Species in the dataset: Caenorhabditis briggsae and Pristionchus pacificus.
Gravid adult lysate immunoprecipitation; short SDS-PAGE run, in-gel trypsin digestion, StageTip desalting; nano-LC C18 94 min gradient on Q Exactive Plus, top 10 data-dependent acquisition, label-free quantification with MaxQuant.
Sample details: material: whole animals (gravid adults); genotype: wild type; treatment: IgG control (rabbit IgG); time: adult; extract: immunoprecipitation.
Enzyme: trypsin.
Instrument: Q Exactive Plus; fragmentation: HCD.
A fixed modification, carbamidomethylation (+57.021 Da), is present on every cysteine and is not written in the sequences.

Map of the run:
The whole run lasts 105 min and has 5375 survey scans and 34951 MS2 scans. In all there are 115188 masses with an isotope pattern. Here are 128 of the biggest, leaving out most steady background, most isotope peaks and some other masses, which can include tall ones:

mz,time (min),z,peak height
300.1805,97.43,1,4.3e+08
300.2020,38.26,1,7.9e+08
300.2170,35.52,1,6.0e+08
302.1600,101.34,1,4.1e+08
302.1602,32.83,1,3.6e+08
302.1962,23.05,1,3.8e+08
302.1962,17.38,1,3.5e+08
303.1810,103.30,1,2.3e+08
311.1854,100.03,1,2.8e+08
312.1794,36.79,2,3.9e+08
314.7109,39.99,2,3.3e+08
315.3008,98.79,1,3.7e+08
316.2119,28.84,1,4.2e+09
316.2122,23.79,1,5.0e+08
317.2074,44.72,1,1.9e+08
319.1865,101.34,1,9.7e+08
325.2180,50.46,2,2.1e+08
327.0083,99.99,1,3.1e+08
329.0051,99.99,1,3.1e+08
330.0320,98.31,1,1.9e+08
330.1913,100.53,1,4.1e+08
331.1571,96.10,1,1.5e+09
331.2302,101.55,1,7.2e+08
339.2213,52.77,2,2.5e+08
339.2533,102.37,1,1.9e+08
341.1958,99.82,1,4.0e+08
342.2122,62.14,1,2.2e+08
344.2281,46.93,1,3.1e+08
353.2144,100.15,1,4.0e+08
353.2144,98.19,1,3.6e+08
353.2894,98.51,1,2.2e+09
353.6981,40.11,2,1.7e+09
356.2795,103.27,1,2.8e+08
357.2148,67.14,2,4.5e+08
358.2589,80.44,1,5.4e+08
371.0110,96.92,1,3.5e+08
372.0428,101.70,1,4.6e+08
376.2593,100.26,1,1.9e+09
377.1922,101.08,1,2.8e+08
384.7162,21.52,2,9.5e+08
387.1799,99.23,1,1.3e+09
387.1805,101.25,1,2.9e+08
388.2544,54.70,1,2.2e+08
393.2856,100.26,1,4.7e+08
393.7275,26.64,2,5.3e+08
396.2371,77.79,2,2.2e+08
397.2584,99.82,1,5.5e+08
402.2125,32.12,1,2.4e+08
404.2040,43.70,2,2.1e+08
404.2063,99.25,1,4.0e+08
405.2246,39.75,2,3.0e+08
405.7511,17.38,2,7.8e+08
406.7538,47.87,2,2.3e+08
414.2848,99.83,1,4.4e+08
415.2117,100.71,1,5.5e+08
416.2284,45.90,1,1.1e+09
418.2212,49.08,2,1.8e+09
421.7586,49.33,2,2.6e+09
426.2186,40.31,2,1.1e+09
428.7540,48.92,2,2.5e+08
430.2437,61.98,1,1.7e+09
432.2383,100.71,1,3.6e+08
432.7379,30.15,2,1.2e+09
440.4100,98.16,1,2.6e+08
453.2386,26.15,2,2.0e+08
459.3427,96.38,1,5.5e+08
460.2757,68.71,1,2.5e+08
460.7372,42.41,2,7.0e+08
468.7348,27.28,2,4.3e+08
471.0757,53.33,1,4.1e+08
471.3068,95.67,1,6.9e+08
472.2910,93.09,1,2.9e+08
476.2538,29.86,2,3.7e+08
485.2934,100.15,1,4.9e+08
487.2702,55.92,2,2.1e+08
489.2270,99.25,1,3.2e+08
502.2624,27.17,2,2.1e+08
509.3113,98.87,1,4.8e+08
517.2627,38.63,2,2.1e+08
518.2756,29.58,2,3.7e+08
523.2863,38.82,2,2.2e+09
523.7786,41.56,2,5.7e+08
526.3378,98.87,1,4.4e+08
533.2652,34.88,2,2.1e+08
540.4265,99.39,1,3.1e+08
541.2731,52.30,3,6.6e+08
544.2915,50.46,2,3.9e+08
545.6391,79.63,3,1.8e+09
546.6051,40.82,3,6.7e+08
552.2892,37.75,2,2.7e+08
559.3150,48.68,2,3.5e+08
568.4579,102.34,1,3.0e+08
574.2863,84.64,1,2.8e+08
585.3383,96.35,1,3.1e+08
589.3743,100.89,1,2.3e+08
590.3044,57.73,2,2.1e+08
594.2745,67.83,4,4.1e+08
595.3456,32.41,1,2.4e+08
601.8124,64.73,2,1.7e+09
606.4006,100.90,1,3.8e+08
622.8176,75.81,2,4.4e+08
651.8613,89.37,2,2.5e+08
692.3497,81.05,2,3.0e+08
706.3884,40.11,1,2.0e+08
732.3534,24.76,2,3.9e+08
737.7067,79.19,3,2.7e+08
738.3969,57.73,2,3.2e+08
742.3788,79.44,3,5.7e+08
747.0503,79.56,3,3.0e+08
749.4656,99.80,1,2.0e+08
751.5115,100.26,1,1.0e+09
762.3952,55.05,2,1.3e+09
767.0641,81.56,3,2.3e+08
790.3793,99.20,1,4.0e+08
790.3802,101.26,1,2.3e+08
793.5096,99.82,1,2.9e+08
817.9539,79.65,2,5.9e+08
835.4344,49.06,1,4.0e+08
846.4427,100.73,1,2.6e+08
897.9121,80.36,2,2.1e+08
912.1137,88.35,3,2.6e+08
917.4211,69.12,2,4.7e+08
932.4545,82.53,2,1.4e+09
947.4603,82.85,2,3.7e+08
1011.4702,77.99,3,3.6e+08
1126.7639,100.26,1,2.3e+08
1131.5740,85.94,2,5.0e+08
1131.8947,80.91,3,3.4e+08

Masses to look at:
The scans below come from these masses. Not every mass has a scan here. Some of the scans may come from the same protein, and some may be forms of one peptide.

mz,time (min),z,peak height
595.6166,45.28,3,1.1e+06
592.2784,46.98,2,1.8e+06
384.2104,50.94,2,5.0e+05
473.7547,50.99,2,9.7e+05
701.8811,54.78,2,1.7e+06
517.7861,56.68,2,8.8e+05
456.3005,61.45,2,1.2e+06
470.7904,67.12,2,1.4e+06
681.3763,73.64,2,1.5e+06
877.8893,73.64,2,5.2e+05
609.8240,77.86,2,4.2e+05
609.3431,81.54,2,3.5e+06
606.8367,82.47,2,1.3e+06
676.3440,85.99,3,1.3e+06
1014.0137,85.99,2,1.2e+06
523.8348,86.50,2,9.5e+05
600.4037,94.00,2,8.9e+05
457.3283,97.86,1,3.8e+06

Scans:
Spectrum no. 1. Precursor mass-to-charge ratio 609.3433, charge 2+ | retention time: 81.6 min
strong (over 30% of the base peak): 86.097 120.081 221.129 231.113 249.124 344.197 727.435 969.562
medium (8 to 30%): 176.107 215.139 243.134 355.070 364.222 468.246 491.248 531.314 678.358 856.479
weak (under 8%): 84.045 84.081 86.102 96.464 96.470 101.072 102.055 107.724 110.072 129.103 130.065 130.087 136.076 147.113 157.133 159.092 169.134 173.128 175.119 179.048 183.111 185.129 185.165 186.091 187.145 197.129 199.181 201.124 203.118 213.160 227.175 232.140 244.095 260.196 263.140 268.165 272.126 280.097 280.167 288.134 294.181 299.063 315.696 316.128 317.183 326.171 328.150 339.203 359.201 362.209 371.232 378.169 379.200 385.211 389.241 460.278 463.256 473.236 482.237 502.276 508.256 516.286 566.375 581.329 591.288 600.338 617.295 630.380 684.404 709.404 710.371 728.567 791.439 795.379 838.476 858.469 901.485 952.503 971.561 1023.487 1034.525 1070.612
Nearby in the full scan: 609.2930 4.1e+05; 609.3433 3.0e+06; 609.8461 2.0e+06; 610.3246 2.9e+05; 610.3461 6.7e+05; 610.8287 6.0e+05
Fragment annotation: y1 +K 147.113 | y2 +L 260.196 | y3 +E 389.241 | y4 +A 460.278 | y5 +A 531.314 | y6 +V 630.380 | y6^2 315.696 | y7 +P 727.435 | y7^2 364.222 | y8 +E 856.479 | y9 +L 969.562 | y10 +T 1070.612 | b2 +FT 249.124 | b3 +L 362.209 | b4 +E 491.248 | y1-H2O 129.103 | y1-NH3 130.087 | y3-H2O 371.232 | y8-H2O 838.476 | b2-H2O 231.113 | b3-H2O 344.197 | b4-H2O 473.236 | a2 221.129 | a4 463.256 | parent-H2O^2 600.338 | PV-CO internal 169.134 | TL-CO internal 187.145 | PV internal 197.129 | TL internal 215.139 | LE internal 243.134 | PVA internal 268.165 | AAE internal 272.126 | EPV internal 326.171 | PVAA internal 339.203 | AAEL internal 385.211 | PVAAE internal 468.246 | PVAAEL internal 581.329 | immonium E-H2O 84.045 | immonium K-NH3 84.081 | immonium L/I 86.097 | immonium E 102.055 | immonium F 120.081
Assignment: FTLEPVAAELK
Assignment confidence: 99%

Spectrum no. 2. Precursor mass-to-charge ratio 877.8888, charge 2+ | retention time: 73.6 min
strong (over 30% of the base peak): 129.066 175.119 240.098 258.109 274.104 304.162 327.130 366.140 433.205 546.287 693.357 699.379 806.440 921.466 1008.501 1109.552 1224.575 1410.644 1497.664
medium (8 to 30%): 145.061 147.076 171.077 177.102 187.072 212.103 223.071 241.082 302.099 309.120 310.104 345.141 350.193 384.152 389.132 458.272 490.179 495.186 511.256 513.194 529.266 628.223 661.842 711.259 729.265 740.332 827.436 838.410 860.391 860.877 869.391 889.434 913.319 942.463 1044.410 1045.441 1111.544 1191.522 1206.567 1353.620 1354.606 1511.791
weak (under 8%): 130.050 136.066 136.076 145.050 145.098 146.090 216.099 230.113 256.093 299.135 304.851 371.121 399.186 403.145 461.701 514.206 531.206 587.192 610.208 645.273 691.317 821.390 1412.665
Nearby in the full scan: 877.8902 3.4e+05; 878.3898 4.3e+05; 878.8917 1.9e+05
Fragment annotation: y1 +R 175.119 | y2 +E 304.162 | y3 +E 433.205 | y4 +L 546.287 | y5 +F 693.357 | y6 +L 806.440 | y7 +D 921.466 | y8 +S 1008.501 | y9 +T 1109.552 | y10 +D 1224.575 | y11 +E 1353.620 | y12 +G 1410.644 | y13 +S 1497.664 | b2 +EQ 258.109 | b3 +S 345.141 | b5 +GE 531.206 | y4-NH3 529.266 | y10-H2O 1206.567 | y13-H2O^2 740.332 | b2-H2O 240.098 | b2-NH3 241.082 | b3-H2O 327.130 | b4-H2O 384.152 | b5-H2O 513.194 | b6-H2O 628.223 | b7-H2O 729.265 | b10-H2O 1044.410 | a2 230.113 | SG internal 145.061 | GE internal 187.072 | QS internal 216.099 | SGE-H2O internal 256.093 | SGE internal 274.104 | GED internal 302.099 | SGED internal 389.132 | GEDT internal 403.145
Assignment: EQSGEDTSDLFLEER
Assignment confidence: 99%

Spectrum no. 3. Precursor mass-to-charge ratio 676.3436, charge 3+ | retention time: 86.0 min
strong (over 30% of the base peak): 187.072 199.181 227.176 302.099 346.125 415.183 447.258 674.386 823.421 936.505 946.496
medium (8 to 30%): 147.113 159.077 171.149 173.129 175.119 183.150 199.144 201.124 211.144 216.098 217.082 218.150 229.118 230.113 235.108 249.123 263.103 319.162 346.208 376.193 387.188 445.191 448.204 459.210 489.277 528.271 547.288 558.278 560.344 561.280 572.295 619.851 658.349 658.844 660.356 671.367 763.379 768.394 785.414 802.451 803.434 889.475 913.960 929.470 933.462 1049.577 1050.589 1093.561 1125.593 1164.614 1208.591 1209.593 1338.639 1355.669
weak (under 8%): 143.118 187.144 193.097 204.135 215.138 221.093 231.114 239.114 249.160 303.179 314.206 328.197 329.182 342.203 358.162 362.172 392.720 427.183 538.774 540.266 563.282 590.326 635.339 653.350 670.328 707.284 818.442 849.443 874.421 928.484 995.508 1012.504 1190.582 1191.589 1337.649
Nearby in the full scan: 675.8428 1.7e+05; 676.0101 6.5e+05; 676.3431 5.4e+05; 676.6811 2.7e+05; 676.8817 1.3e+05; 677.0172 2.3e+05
Fragment annotation: y1 +K 147.113 | y2 +A 218.150 | y3 +Q 346.208 | y4 +T 447.258 | y5 +L 560.344 | y6 +N 674.386 | y7 +Q 802.451 | y8 +S 889.475 | y9 +G 946.496 | y10 +F 1093.561 | y10^2 547.288 | y11 +D 1208.591 | y12 +F 1355.669 | b2 +LL 227.176 | b3 +S 314.206 | b5 +EE 572.295 | b6 +V 671.367 | b7 +F 818.442 | b8 +D 933.462 | y2-NH3 201.124 | y3-H2O 328.197 | y3-NH3 329.182 | y7-NH3 785.414 | y7-H2O^2 392.720 | y9-H2O 928.484 | y9-NH3 929.470 | y10-NH3^2 538.774 | y11-H2O 1190.582 | y12-H2O 1337.649 | y12-NH3 1338.639 | b6-H2O 653.350 | a2 199.181 | parent-NH3^3 670.328 | SEE internal 346.125 | EEV internal 358.162 | VFD internal 362.172 | SEEV internal 445.191 | LSEE internal 459.210 | y11-H2O isotope 1191.589 | y11 isotope 1209.593
Assignment: LLSEEVFDFGSQNLTQAK isolated at M+1
Assignment confidence: 99%

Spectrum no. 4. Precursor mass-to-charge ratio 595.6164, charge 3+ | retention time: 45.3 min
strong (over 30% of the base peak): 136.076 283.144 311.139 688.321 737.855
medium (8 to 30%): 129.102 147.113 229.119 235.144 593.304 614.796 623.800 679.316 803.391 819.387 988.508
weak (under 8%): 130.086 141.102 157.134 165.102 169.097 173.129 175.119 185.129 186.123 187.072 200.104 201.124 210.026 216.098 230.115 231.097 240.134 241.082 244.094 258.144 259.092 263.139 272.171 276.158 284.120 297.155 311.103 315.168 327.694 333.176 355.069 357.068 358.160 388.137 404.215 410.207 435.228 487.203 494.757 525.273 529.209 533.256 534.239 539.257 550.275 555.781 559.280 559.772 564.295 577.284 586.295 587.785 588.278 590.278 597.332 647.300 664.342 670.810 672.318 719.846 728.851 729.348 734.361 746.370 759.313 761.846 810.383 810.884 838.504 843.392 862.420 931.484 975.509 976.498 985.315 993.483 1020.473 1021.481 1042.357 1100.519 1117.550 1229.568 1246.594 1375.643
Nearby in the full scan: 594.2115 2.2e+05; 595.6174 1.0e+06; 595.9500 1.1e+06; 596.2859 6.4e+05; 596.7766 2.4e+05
Fragment annotation: y1 +K 147.113 | y2 +E 276.158 | y3 +G 333.176 | y4 +A 404.215 | y5 +E 533.256 | y6 +N 647.300 | y7 +V 746.370 | y8 +G 803.391 | y9 +K 931.484 | y10 +G 988.508 | y10^2 494.757 | y11 +E 1117.550 | y11^2 559.280 | y12 +E 1246.594 | y12^2 623.800 | y13 +E 1375.643 | y13^2 688.321 | y14^2 +V 737.855 | y15^2 +Y 819.387 | b2 +FY 311.139 | b3 +V 410.207 | y1-H2O 129.102 | y1-NH3 130.086 | y2-H2O 258.144 | y3-H2O 315.168 | y7-NH3 729.348 | y11-NH3 1100.519 | y11-H2O^2 550.275 | y12-NH3 1229.568 | y12-H2O^2 614.796 | y13-H2O^2 679.316 | y14-H2O^2 728.851 | y15-H2O^2 810.383 | a2 283.144 | GK internal 186.123 | EG internal 187.072 | VE-CO internal 201.124 | NE-CO internal 216.098 | VE internal 229.119 | EE-CO internal 231.097 | YV-CO internal 235.144 | EE-H2O internal 241.082 | NE internal 244.094 | EE internal 259.092 | YV internal 263.139 | VEE internal 358.160 | EEE internal 388.137 | VEEE internal 487.203 | immonium Y 136.076 | y15-H2O^2 isotope 810.884
Assignment: FYVEEEGKGVNEAGEK
Assignment confidence: 99%

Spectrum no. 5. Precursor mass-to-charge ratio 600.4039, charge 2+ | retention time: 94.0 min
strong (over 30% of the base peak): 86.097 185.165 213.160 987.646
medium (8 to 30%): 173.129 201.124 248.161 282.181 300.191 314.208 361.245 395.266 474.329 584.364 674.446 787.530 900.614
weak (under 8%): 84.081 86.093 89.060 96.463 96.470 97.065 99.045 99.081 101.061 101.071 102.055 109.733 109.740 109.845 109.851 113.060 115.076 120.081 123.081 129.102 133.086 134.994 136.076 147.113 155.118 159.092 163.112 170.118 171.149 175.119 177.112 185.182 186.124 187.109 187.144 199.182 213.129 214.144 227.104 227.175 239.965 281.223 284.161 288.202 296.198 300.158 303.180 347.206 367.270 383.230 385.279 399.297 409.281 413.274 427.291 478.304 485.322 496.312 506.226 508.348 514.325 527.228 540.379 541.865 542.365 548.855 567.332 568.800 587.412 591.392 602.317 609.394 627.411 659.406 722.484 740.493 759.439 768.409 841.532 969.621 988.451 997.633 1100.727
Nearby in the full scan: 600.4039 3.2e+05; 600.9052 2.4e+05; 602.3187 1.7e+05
Fragment annotation: y1 +K 147.113 | y2 +T 248.161 | y3 +I 361.245 | y4 +I 474.329 | y5 +I 587.412 | y6 +S 674.446 | y7 +L 787.530 | y8 +L 900.614 | y9 +S 987.646 | y10 +L 1100.727 | b2 +VL 213.160 | b3 +S 300.191 | b4 +L 413.274 | y1-H2O 129.102 | y9-H2O^2 485.322 | y10-H2O^2 541.865 | b3-H2O 282.181 | b4-H2O 395.266 | b5-H2O 508.348 | a2 185.165 | a4 385.279 | parent-H2O^2 591.392 | LS-CO internal 173.129 | LL-CO internal 199.182 | LS internal 201.124 | LL internal 227.175 | LSL-H2O internal 296.198 | LSL internal 314.208 | LSLL internal 427.291 | immonium K-NH3 84.081 | immonium L/I 86.097 | y10-H2O^2 isotope 542.365
Assignment: VLSLLSIIITK
Assignment confidence: 99%

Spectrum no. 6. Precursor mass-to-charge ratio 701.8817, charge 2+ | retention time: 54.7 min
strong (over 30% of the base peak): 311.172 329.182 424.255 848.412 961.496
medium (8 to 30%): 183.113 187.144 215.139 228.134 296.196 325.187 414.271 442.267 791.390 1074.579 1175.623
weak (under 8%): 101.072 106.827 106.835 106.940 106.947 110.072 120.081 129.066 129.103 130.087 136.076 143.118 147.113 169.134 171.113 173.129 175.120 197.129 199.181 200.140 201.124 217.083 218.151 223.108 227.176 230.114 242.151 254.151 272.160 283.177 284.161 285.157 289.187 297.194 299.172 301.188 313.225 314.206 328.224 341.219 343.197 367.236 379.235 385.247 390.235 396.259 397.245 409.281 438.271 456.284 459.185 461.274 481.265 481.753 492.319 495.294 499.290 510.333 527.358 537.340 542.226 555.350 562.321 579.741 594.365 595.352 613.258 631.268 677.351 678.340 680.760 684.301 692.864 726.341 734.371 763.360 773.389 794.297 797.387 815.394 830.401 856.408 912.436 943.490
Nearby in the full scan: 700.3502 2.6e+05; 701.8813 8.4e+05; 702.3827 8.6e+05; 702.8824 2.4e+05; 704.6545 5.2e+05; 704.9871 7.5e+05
Fragment annotation: y1 +K 147.113 | y2 +A 218.151 | y3 +A 289.187 | y4 +T 390.235 | y5 +A 461.274 | y6 +T 562.321 | y7 +D 677.351 | y8 +G 734.371 | y9 +G 791.390 | y10 +G 848.412 | y11 +I 961.496 | y12 +I 1074.579 | y13 +T 1175.623 | b2 +GA 129.066 | b3 +V 228.134 | b4 +T 329.182 | b5 +I 442.267 | b6 +I 555.350 | y1-H2O 129.103 | y1-NH3 130.087 | y2-NH3 201.124 | y3-NH3 272.160 | y10-H2O 830.401 | y11-H2O 943.490 | b4-H2O 311.172 | b5-H2O 424.255 | b6-H2O 537.340 | b7-H2O 594.365 | a2 101.072 | a3 200.140 | a4 301.188 | a5 414.271 | a6 527.358 | AV-CO internal 143.118 | AV internal 171.113 | TI-CO internal 187.144 | TI-H2O internal 197.129 | II-CO internal 199.181 | TI internal 215.139 | DT internal 217.083 | II internal 227.176 | IGGG internal 285.157 | VTI-H2O internal 296.196 | VTI internal 314.206 | TII internal 328.224 | IIGG internal 341.219 | AVTI internal 385.247
Assignment: GAVTIIGGGDTATAAK
Assignment confidence: 99%

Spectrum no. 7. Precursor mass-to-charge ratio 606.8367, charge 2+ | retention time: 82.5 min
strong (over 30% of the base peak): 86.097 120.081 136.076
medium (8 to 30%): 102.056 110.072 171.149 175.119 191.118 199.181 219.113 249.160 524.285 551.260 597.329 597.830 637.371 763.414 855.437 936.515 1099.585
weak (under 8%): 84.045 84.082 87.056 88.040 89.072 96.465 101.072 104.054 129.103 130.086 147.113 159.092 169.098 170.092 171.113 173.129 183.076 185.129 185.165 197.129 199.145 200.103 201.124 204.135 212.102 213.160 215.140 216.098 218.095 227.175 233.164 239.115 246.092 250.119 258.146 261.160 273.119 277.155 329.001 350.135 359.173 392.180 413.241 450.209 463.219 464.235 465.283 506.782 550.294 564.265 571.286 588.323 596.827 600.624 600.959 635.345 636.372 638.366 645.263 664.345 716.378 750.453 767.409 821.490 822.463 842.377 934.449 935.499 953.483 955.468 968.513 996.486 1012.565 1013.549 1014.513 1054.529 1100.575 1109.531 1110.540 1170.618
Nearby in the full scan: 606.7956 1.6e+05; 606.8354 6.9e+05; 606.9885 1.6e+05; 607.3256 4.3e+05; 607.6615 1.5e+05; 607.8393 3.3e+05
Fragment annotation: y1 +R 175.119 | y4 +SVY 524.285 | y5 +L 637.371 | y6 +L 750.453 | y7 +A 821.490 | y8 +D 936.515 | y9 +Y 1099.585 | y9^2 550.294 | b2 +IY 277.155 | b3 +D 392.180 | b4 +A 463.219 | a2 249.160 | parent-H2O^2 597.830 | YDA internal 350.135 | DALL internal 413.241 | immonium L/I 86.097 | immonium D 88.040 | immonium Y 136.076
Assignment: IYDALLSVYR
Assignment confidence: 99%

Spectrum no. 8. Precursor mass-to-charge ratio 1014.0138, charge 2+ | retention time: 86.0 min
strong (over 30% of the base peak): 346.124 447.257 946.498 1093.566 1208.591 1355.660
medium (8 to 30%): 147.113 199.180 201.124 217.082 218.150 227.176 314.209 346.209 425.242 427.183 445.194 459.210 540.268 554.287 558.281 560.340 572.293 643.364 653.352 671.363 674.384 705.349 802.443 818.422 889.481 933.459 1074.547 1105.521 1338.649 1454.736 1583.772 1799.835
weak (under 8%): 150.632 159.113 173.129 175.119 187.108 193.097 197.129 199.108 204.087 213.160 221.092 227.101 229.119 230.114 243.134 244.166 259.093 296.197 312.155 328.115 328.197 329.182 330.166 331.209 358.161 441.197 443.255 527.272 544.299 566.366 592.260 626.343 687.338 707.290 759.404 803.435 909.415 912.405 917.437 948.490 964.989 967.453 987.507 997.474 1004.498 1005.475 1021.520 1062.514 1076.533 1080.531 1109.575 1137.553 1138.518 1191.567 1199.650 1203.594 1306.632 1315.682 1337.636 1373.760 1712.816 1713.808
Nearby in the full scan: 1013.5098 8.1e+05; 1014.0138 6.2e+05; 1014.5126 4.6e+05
Fragment annotation: y1 +K 147.113 | y2 +A 218.150 | y3 +Q 346.209 | y4 +T 447.257 | y5 +L 560.340 | y6 +N 674.384 | y7 +Q 802.443 | y8 +S 889.481 | y9 +G 946.498 | y10 +F 1093.566 | y11 +D 1208.591 | y12 +F 1355.660 | y13 +V 1454.736 | y14 +E 1583.772 | y15 +E 1712.816 | y16 +S 1799.835 | b2 +LL 227.176 | b3 +S 314.209 | b4 +E 443.255 | b5 +E 572.293 | b6 +V 671.363 | b8 +FD 933.459 | b9 +F 1080.531 | b10 +G 1137.553 | y2-NH3 201.124 | y3-H2O 328.197 | y3-NH3 329.182 | y10-NH3 1076.533 | y11-NH3 1191.567 | b3-H2O 296.197 | b4-H2O 425.242 | b5-H2O 554.287 | b6-H2O 653.352 | b9-H2O 1062.514 | a2 199.180 | a5 544.299 | a6 643.364 | parent-H2O^2 1004.498 | SE internal 217.082 | EV internal 229.119 | TQ internal 230.114 | EE internal 259.093 | LSE-H2O internal 312.155 | SEE-H2O internal 328.115 | LSE internal 330.166 | SEE internal 346.124 | EEV internal 358.161 | SEEV internal 445.194 | LSEE internal 459.210 | y15 isotope 1713.808
Assignment: LLSEEVFDFGSQNLTQAK isolated at M+1
Assignment confidence: 99%

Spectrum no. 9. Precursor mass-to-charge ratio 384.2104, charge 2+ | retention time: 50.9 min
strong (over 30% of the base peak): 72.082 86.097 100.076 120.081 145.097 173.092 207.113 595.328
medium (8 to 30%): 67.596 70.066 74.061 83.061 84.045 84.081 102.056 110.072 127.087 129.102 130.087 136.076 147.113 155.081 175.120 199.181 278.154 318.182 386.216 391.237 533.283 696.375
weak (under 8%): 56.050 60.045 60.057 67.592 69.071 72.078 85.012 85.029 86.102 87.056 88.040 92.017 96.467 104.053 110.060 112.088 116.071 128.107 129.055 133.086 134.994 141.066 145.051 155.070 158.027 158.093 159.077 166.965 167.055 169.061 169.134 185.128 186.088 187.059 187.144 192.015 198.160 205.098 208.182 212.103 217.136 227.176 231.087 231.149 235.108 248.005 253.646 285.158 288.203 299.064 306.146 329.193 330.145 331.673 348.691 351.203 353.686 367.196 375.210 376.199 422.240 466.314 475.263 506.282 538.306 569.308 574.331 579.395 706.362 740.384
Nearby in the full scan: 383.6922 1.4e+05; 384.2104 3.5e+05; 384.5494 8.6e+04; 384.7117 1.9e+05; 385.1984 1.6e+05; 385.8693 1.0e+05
Fragment annotation: y1 +K 147.113 | y2 +M 278.154 | y3 +L 391.237 | y4 +F 538.306 | y5 +G 595.328 | y6 +T 696.375 | y6^2 348.691 | b2 +AT 173.092 | y1-H2O 129.102 | y1-NH3 130.087 | b2-H2O 155.081 | b3-H2O 212.103 | a2 145.097 | TG-H2O internal 141.066 | TG internal 159.077 | GF internal 205.098 | TGF internal 306.146 | GFL internal 318.182 | immonium T 74.061 | immonium K-NH3 84.081 | immonium L/I 86.097 | immonium M 104.053 | immonium F 120.081
Assignment: ATGFLMK
Assignment confidence: 99%

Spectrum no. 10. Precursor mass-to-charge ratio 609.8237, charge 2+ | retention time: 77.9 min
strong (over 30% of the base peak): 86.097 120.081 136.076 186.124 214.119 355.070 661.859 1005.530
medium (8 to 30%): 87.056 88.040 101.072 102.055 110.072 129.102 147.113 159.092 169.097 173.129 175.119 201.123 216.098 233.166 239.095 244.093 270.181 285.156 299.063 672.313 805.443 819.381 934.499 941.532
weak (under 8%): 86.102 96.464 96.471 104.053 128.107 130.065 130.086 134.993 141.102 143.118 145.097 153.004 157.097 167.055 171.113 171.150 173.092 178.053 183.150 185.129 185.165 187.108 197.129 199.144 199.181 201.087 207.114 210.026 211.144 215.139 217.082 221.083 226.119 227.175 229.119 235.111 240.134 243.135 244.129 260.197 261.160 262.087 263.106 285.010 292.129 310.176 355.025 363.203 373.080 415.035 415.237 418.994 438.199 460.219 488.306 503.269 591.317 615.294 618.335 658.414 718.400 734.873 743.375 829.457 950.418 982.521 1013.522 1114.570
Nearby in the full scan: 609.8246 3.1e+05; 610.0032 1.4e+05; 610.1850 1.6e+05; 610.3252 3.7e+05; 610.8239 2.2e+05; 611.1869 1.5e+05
Fragment annotation: y1 +K 147.113 | y2 +L 260.197 | y4 +DI 488.306 | y6 +GL 658.414 | y7 +M[Oxidation] 805.443 | y8 +E 934.499 | y9 +A 1005.530 | y9^2 503.269 | b2 +NV 214.119 | b3 +A 285.156 | y1-H2O 129.102 | y1-NH3 130.086 | y9-CH4SO 941.532 | a1 87.056 | a2 186.124 | immonium L/I 86.097 | immonium D 88.040 | immonium E 102.055 | immonium M 104.053
Assignment: NVAEM[Oxidation]GLDILK
Assignment confidence: 99%

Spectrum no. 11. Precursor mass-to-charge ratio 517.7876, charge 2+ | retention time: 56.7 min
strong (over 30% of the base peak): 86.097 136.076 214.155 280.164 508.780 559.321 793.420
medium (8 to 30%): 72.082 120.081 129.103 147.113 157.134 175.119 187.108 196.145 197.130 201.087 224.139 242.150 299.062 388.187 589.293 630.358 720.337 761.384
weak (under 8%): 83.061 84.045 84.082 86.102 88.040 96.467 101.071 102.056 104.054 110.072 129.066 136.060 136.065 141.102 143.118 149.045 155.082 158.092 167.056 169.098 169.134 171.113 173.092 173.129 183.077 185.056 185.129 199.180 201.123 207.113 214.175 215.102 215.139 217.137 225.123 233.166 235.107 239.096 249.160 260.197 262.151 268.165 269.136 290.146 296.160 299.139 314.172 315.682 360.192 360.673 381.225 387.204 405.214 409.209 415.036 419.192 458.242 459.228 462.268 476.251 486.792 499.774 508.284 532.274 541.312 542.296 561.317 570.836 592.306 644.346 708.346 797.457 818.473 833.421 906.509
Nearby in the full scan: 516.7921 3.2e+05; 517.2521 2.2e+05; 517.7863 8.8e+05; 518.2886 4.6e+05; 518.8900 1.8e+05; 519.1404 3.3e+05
Fragment annotation: y1 +R 175.119 | y2 +S 262.151 | y4 +SL 462.268 | y5 +P 559.321 | y5^2 280.164 | y6 +A 630.358 | y6^2 315.682 | y7 +Y 793.420 | y8 +L 906.509 | b2 +QL 242.150 | b3 +Y 405.214 | b4 +A 476.251 | y1-NH3 158.092 | y5-H2O 541.312 | y5-NH3 542.296 | b2-H2O 224.139 | b2-NH3 225.123 | b3-H2O 387.204 | b3-NH3 388.187 | b4-H2O 458.242 | b4-NH3 459.228 | a1 101.071 | a2 214.155 | parent-H2O^2 508.780 | AP-CO internal 141.102 | AP internal 169.098 | SL-CO internal 173.129 | SL internal 201.123 | YA-CO internal 207.113 | YA internal 235.107 | YAPS internal 419.192 | immonium Q-NH3 84.045 | immonium L/I 86.097 | immonium Y 136.076
Assignment: QLYAPSLSR
Assignment confidence: 99%

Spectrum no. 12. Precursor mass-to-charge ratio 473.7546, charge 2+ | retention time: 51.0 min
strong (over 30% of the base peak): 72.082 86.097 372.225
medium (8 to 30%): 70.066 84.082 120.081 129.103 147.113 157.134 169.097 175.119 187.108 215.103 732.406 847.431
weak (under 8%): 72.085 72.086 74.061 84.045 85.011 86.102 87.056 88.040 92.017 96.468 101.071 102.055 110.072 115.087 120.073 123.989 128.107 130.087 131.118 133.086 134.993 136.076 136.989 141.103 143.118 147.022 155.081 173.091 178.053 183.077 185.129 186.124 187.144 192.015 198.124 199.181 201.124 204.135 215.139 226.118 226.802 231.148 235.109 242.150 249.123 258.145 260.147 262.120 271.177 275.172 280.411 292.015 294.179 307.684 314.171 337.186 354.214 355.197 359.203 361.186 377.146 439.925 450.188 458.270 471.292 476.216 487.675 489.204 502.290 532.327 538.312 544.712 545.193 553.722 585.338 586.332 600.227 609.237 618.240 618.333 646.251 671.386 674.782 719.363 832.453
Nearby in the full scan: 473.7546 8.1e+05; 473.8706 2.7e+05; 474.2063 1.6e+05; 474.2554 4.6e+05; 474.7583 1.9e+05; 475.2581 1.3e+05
Fragment annotation: y1 +K 147.113 | y2 +Q 275.172 | y3 +P 372.225 | y4 +V 471.292 | y5 +N 585.338 | y6 +F 732.406 | y7 +D 847.431 | b2 +VD 215.103 | b4 +FN 476.216 | y1-H2O 129.103 | y1-NH3 130.087 | y2-NH3 258.145 | y3-H2O 354.214 | y3-NH3 355.197 | a2 187.108 | PQ-CO internal 198.124 | PQ internal 226.118 | FN internal 262.120 | FNV internal 361.186 | DFN internal 377.146 | immonium P 70.066 | immonium V 72.082 | immonium Q-NH3 84.045 | immonium K-NH3 84.082 | immonium N 87.056 | immonium D 88.040 | immonium Q 101.071 | immonium F 120.081
Assignment: VDFNVPQK
Assignment confidence: 99%

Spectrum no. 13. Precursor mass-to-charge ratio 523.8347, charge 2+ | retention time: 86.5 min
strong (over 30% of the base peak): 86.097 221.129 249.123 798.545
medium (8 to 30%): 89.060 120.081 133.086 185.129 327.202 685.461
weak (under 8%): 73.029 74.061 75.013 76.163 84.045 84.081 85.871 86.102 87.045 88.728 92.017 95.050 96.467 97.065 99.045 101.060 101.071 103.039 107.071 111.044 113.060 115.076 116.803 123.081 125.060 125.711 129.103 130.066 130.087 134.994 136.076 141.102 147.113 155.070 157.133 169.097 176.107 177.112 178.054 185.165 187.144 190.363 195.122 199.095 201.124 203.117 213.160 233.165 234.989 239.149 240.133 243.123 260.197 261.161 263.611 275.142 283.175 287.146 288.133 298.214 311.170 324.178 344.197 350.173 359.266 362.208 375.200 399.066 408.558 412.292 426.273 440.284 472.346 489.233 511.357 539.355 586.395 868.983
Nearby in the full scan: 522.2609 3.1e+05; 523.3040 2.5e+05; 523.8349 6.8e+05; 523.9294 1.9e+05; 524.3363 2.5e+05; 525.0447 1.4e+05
Fragment annotation: y1 +K 147.113 | y2 +L 260.197 | y3 +V 359.266 | y4 +L 472.346 | y5 +N 586.395 | y6 +V 685.461 | y7 +I 798.545 | b2 +TF 249.123 | b3 +I 362.208 | y1-H2O 129.103 | y1-NH3 130.087 | b3-H2O 344.197 | a1 74.061 | a2 221.129 | IV-CO internal 185.165 | IV internal 213.160 | FI-CO internal 233.165 | FI internal 261.161 | IVN internal 327.202 | VNLV internal 426.273 | IVNL internal 440.284 | immonium K-NH3 84.081 | immonium L/I 86.097 | immonium F 120.081
Assignment: TFIVNLVLK
Assignment confidence: 99%

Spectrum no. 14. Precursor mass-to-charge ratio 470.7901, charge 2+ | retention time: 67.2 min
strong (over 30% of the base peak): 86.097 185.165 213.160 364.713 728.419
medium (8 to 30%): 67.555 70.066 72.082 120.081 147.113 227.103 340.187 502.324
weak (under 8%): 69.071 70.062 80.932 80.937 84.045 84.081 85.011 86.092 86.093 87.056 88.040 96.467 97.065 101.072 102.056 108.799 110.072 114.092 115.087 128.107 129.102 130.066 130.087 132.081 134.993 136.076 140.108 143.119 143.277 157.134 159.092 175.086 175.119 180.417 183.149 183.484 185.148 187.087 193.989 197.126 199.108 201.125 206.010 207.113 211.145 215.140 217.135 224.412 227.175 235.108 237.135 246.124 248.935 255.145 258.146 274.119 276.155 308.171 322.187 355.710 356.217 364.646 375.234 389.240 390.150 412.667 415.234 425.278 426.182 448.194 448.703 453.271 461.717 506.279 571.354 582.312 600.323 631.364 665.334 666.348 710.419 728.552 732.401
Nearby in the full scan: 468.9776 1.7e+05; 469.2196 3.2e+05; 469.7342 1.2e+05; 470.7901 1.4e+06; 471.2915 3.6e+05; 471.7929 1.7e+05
Fragment annotation: y1 +K 147.113 | y2 +E 276.155 | y3 +L 389.240 | y4 +L 502.324 | y5 +E 631.364 | y6 +P 728.419 | y6^2 364.713 | b2 +IV 213.160 | y1-H2O 129.102 | y1-NH3 130.087 | y2-H2O 258.146 | y6-H2O^2 355.710 | a2 185.165 | VP internal 197.126 | PE-CO internal 199.108 | PE internal 227.103 | LL internal 227.175 | PEL internal 340.187 | ELL internal 356.217 | PELL internal 453.271 | PELLE internal 582.312 | immonium P 70.066 | immonium V 72.082 | immonium E-H2O 84.045 | immonium K-NH3 84.081 | immonium L/I 86.097 | immonium E 102.056
Assignment: IVPELLEK
Assignment confidence: 99%

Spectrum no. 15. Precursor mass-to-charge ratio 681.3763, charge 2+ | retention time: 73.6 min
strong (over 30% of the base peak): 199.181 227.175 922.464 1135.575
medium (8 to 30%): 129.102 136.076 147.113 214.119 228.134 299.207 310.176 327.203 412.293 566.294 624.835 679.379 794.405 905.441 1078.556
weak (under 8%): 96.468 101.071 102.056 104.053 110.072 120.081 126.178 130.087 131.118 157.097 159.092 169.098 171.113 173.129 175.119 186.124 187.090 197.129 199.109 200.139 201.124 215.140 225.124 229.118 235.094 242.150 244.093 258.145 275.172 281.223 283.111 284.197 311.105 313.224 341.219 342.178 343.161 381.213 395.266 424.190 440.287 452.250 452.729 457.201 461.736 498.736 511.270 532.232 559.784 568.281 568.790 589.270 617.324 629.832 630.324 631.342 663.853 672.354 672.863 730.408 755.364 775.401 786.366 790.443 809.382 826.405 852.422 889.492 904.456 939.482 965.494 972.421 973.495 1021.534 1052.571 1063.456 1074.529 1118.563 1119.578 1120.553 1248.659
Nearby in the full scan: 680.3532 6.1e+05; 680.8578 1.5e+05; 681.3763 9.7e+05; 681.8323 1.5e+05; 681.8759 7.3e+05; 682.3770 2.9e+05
Fragment annotation: y1 +K 147.113 | y2 +Y 310.176 | y3 +A 381.213 | y4 +A 452.250 | y5 +N 566.294 | y6 +L 679.379 | y7 +D 794.405 | y8 +Q 922.464 | y8^2 461.736 | y9 +V 1021.534 | y9^2 511.270 | y10 +G 1078.556 | y11 +G 1135.575 | y12 +L 1248.659 | y12^2 624.835 | b2 +LL 227.175 | b3 +G 284.197 | b4 +G 341.219 | b5 +V 440.287 | b11 1052.571 | y1-H2O 129.102 | y1-NH3 130.087 | y8-H2O 904.456 | y8-NH3 905.441 | y8-H2O^2 452.729 | a2 199.181 | a4 313.224 | a5 412.293 | parent-NH3^2 672.863 | GV internal 157.097 | LG internal 171.113 | VQ-CO internal 200.139 | DL-CO internal 201.124 | GGV internal 214.119 | VQ internal 228.134 | DL internal 229.118 | QD internal 244.093 | LGGV internal 327.203 | GGVQ internal 342.178 | VQD internal 343.161 | immonium Q 101.071 | immonium Y 136.076
Assignment: LLGGVQDLNAAYK
Assignment confidence: 99%

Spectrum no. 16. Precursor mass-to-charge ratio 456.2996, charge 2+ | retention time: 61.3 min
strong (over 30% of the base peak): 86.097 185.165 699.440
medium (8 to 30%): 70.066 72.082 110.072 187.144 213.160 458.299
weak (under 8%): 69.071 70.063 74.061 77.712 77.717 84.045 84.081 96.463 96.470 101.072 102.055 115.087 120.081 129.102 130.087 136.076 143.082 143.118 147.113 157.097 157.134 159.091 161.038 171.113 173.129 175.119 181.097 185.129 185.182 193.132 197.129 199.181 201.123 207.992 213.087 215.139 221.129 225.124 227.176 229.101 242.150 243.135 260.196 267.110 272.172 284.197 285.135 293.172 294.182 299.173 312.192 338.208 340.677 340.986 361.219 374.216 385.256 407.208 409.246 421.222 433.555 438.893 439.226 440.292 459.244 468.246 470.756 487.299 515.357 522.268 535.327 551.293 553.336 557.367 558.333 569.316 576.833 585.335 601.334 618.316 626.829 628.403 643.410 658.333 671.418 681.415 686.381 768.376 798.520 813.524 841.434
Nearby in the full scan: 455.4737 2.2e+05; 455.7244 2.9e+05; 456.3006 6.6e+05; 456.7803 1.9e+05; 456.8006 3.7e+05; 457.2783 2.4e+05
Fragment annotation: y1 +K 147.113 | y2 +I 260.196 | y4 +PT 458.299 | y5 +V 557.367 | y6 +A 628.403 | y7 +A 699.440 | b2 +IV 213.160 | b3 +A 284.197 | y1-H2O 129.102 | y1-NH3 130.087 | a2 185.165 | AA-CO internal 115.087 | AA internal 143.082 | VA-CO internal 143.118 | VA internal 171.113 | TI-CO internal 187.144 | VP internal 197.129 | TI internal 215.139 | VAA internal 242.150 | PTI-H2O internal 294.182 | PTI internal 312.192 | immonium P 70.066 | immonium V 72.082 | immonium T 74.061 | immonium K-NH3 84.081 | immonium L/I 86.097
Assignment: IVAAVPTIK
Assignment confidence: 99%

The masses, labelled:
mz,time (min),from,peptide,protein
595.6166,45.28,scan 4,FYVEEEGKGVNEAGEK,Phosphoglycerate kinase (A0A2A6BGM2)
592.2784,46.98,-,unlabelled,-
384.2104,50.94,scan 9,ATGFLMK,Phosphoglycerate kinase (A0A2A6BGM2)
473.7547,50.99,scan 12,VDFNVPQK,Phosphoglycerate kinase (A0A2A6BGM2)
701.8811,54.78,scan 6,GAVTIIGGGDTATAAK,Phosphoglycerate kinase (A0A2A6BGM2)
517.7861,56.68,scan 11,QLYAPSLSR,Xpo-1 (A0A2A6C0V1)
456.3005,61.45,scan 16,IVAAVPTIK,Phosphoglycerate kinase (A0A2A6BGM2)
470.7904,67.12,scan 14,IVPELLEK,Phosphoglycerate kinase (A0A2A6BGM2)
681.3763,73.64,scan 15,LLGGVQDLNAAYK,Xpo-1 (A0A2A6C0V1)
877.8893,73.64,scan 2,EQSGEDTSDLFLEER,Xpo-1 (A0A2A6C0V1)
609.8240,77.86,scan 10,NVAEM[Oxidation]GLDILK,Xpo-1 (A0A2A6C0V1)
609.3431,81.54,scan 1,FTLEPVAAELK,Phosphoglycerate kinase (A0A2A6BGM2)
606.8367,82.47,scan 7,IYDALLSVYR,Xpo-1 (A0A2A6C0V1)
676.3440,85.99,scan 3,LLSEEVFDFGSQNLTQAK isolated at M+1,Xpo-1 (A0A2A6C0V1)
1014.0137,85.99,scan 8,LLSEEVFDFGSQNLTQAK isolated at M+1,Xpo-1 (A0A2A6C0V1)
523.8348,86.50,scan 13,TFIVNLVLK,Xpo-1 (A0A2A6C0V1)
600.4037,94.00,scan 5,VLSLLSIIITK,Xpo-1 (A0A2A6C0V1)
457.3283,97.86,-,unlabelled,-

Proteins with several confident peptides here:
- Scans 1, 4, 6, 9, 12, 14 and 16: 7 peptides of Phosphoglycerate kinase (WBGene00282762, A0A2A6BGM2, Pristionchus pacificus). These scans cover residues 22-29, 39-47, 74-84, 122-137, 183-189, 275-282 and 376-391 of its 648 residues.
- Scans 2, 3, 5, 7, 8, 10, 11, 13 and 15: 8 peptides of Xpo-1 (WBGene00099075, A0A2A6C0V1, Pristionchus pacificus). These scans cover residues 126-134, 195-212, 323-335, 448-456, 781-790, 868-878, 956-966 and 1095-1109 of its 1158 residues.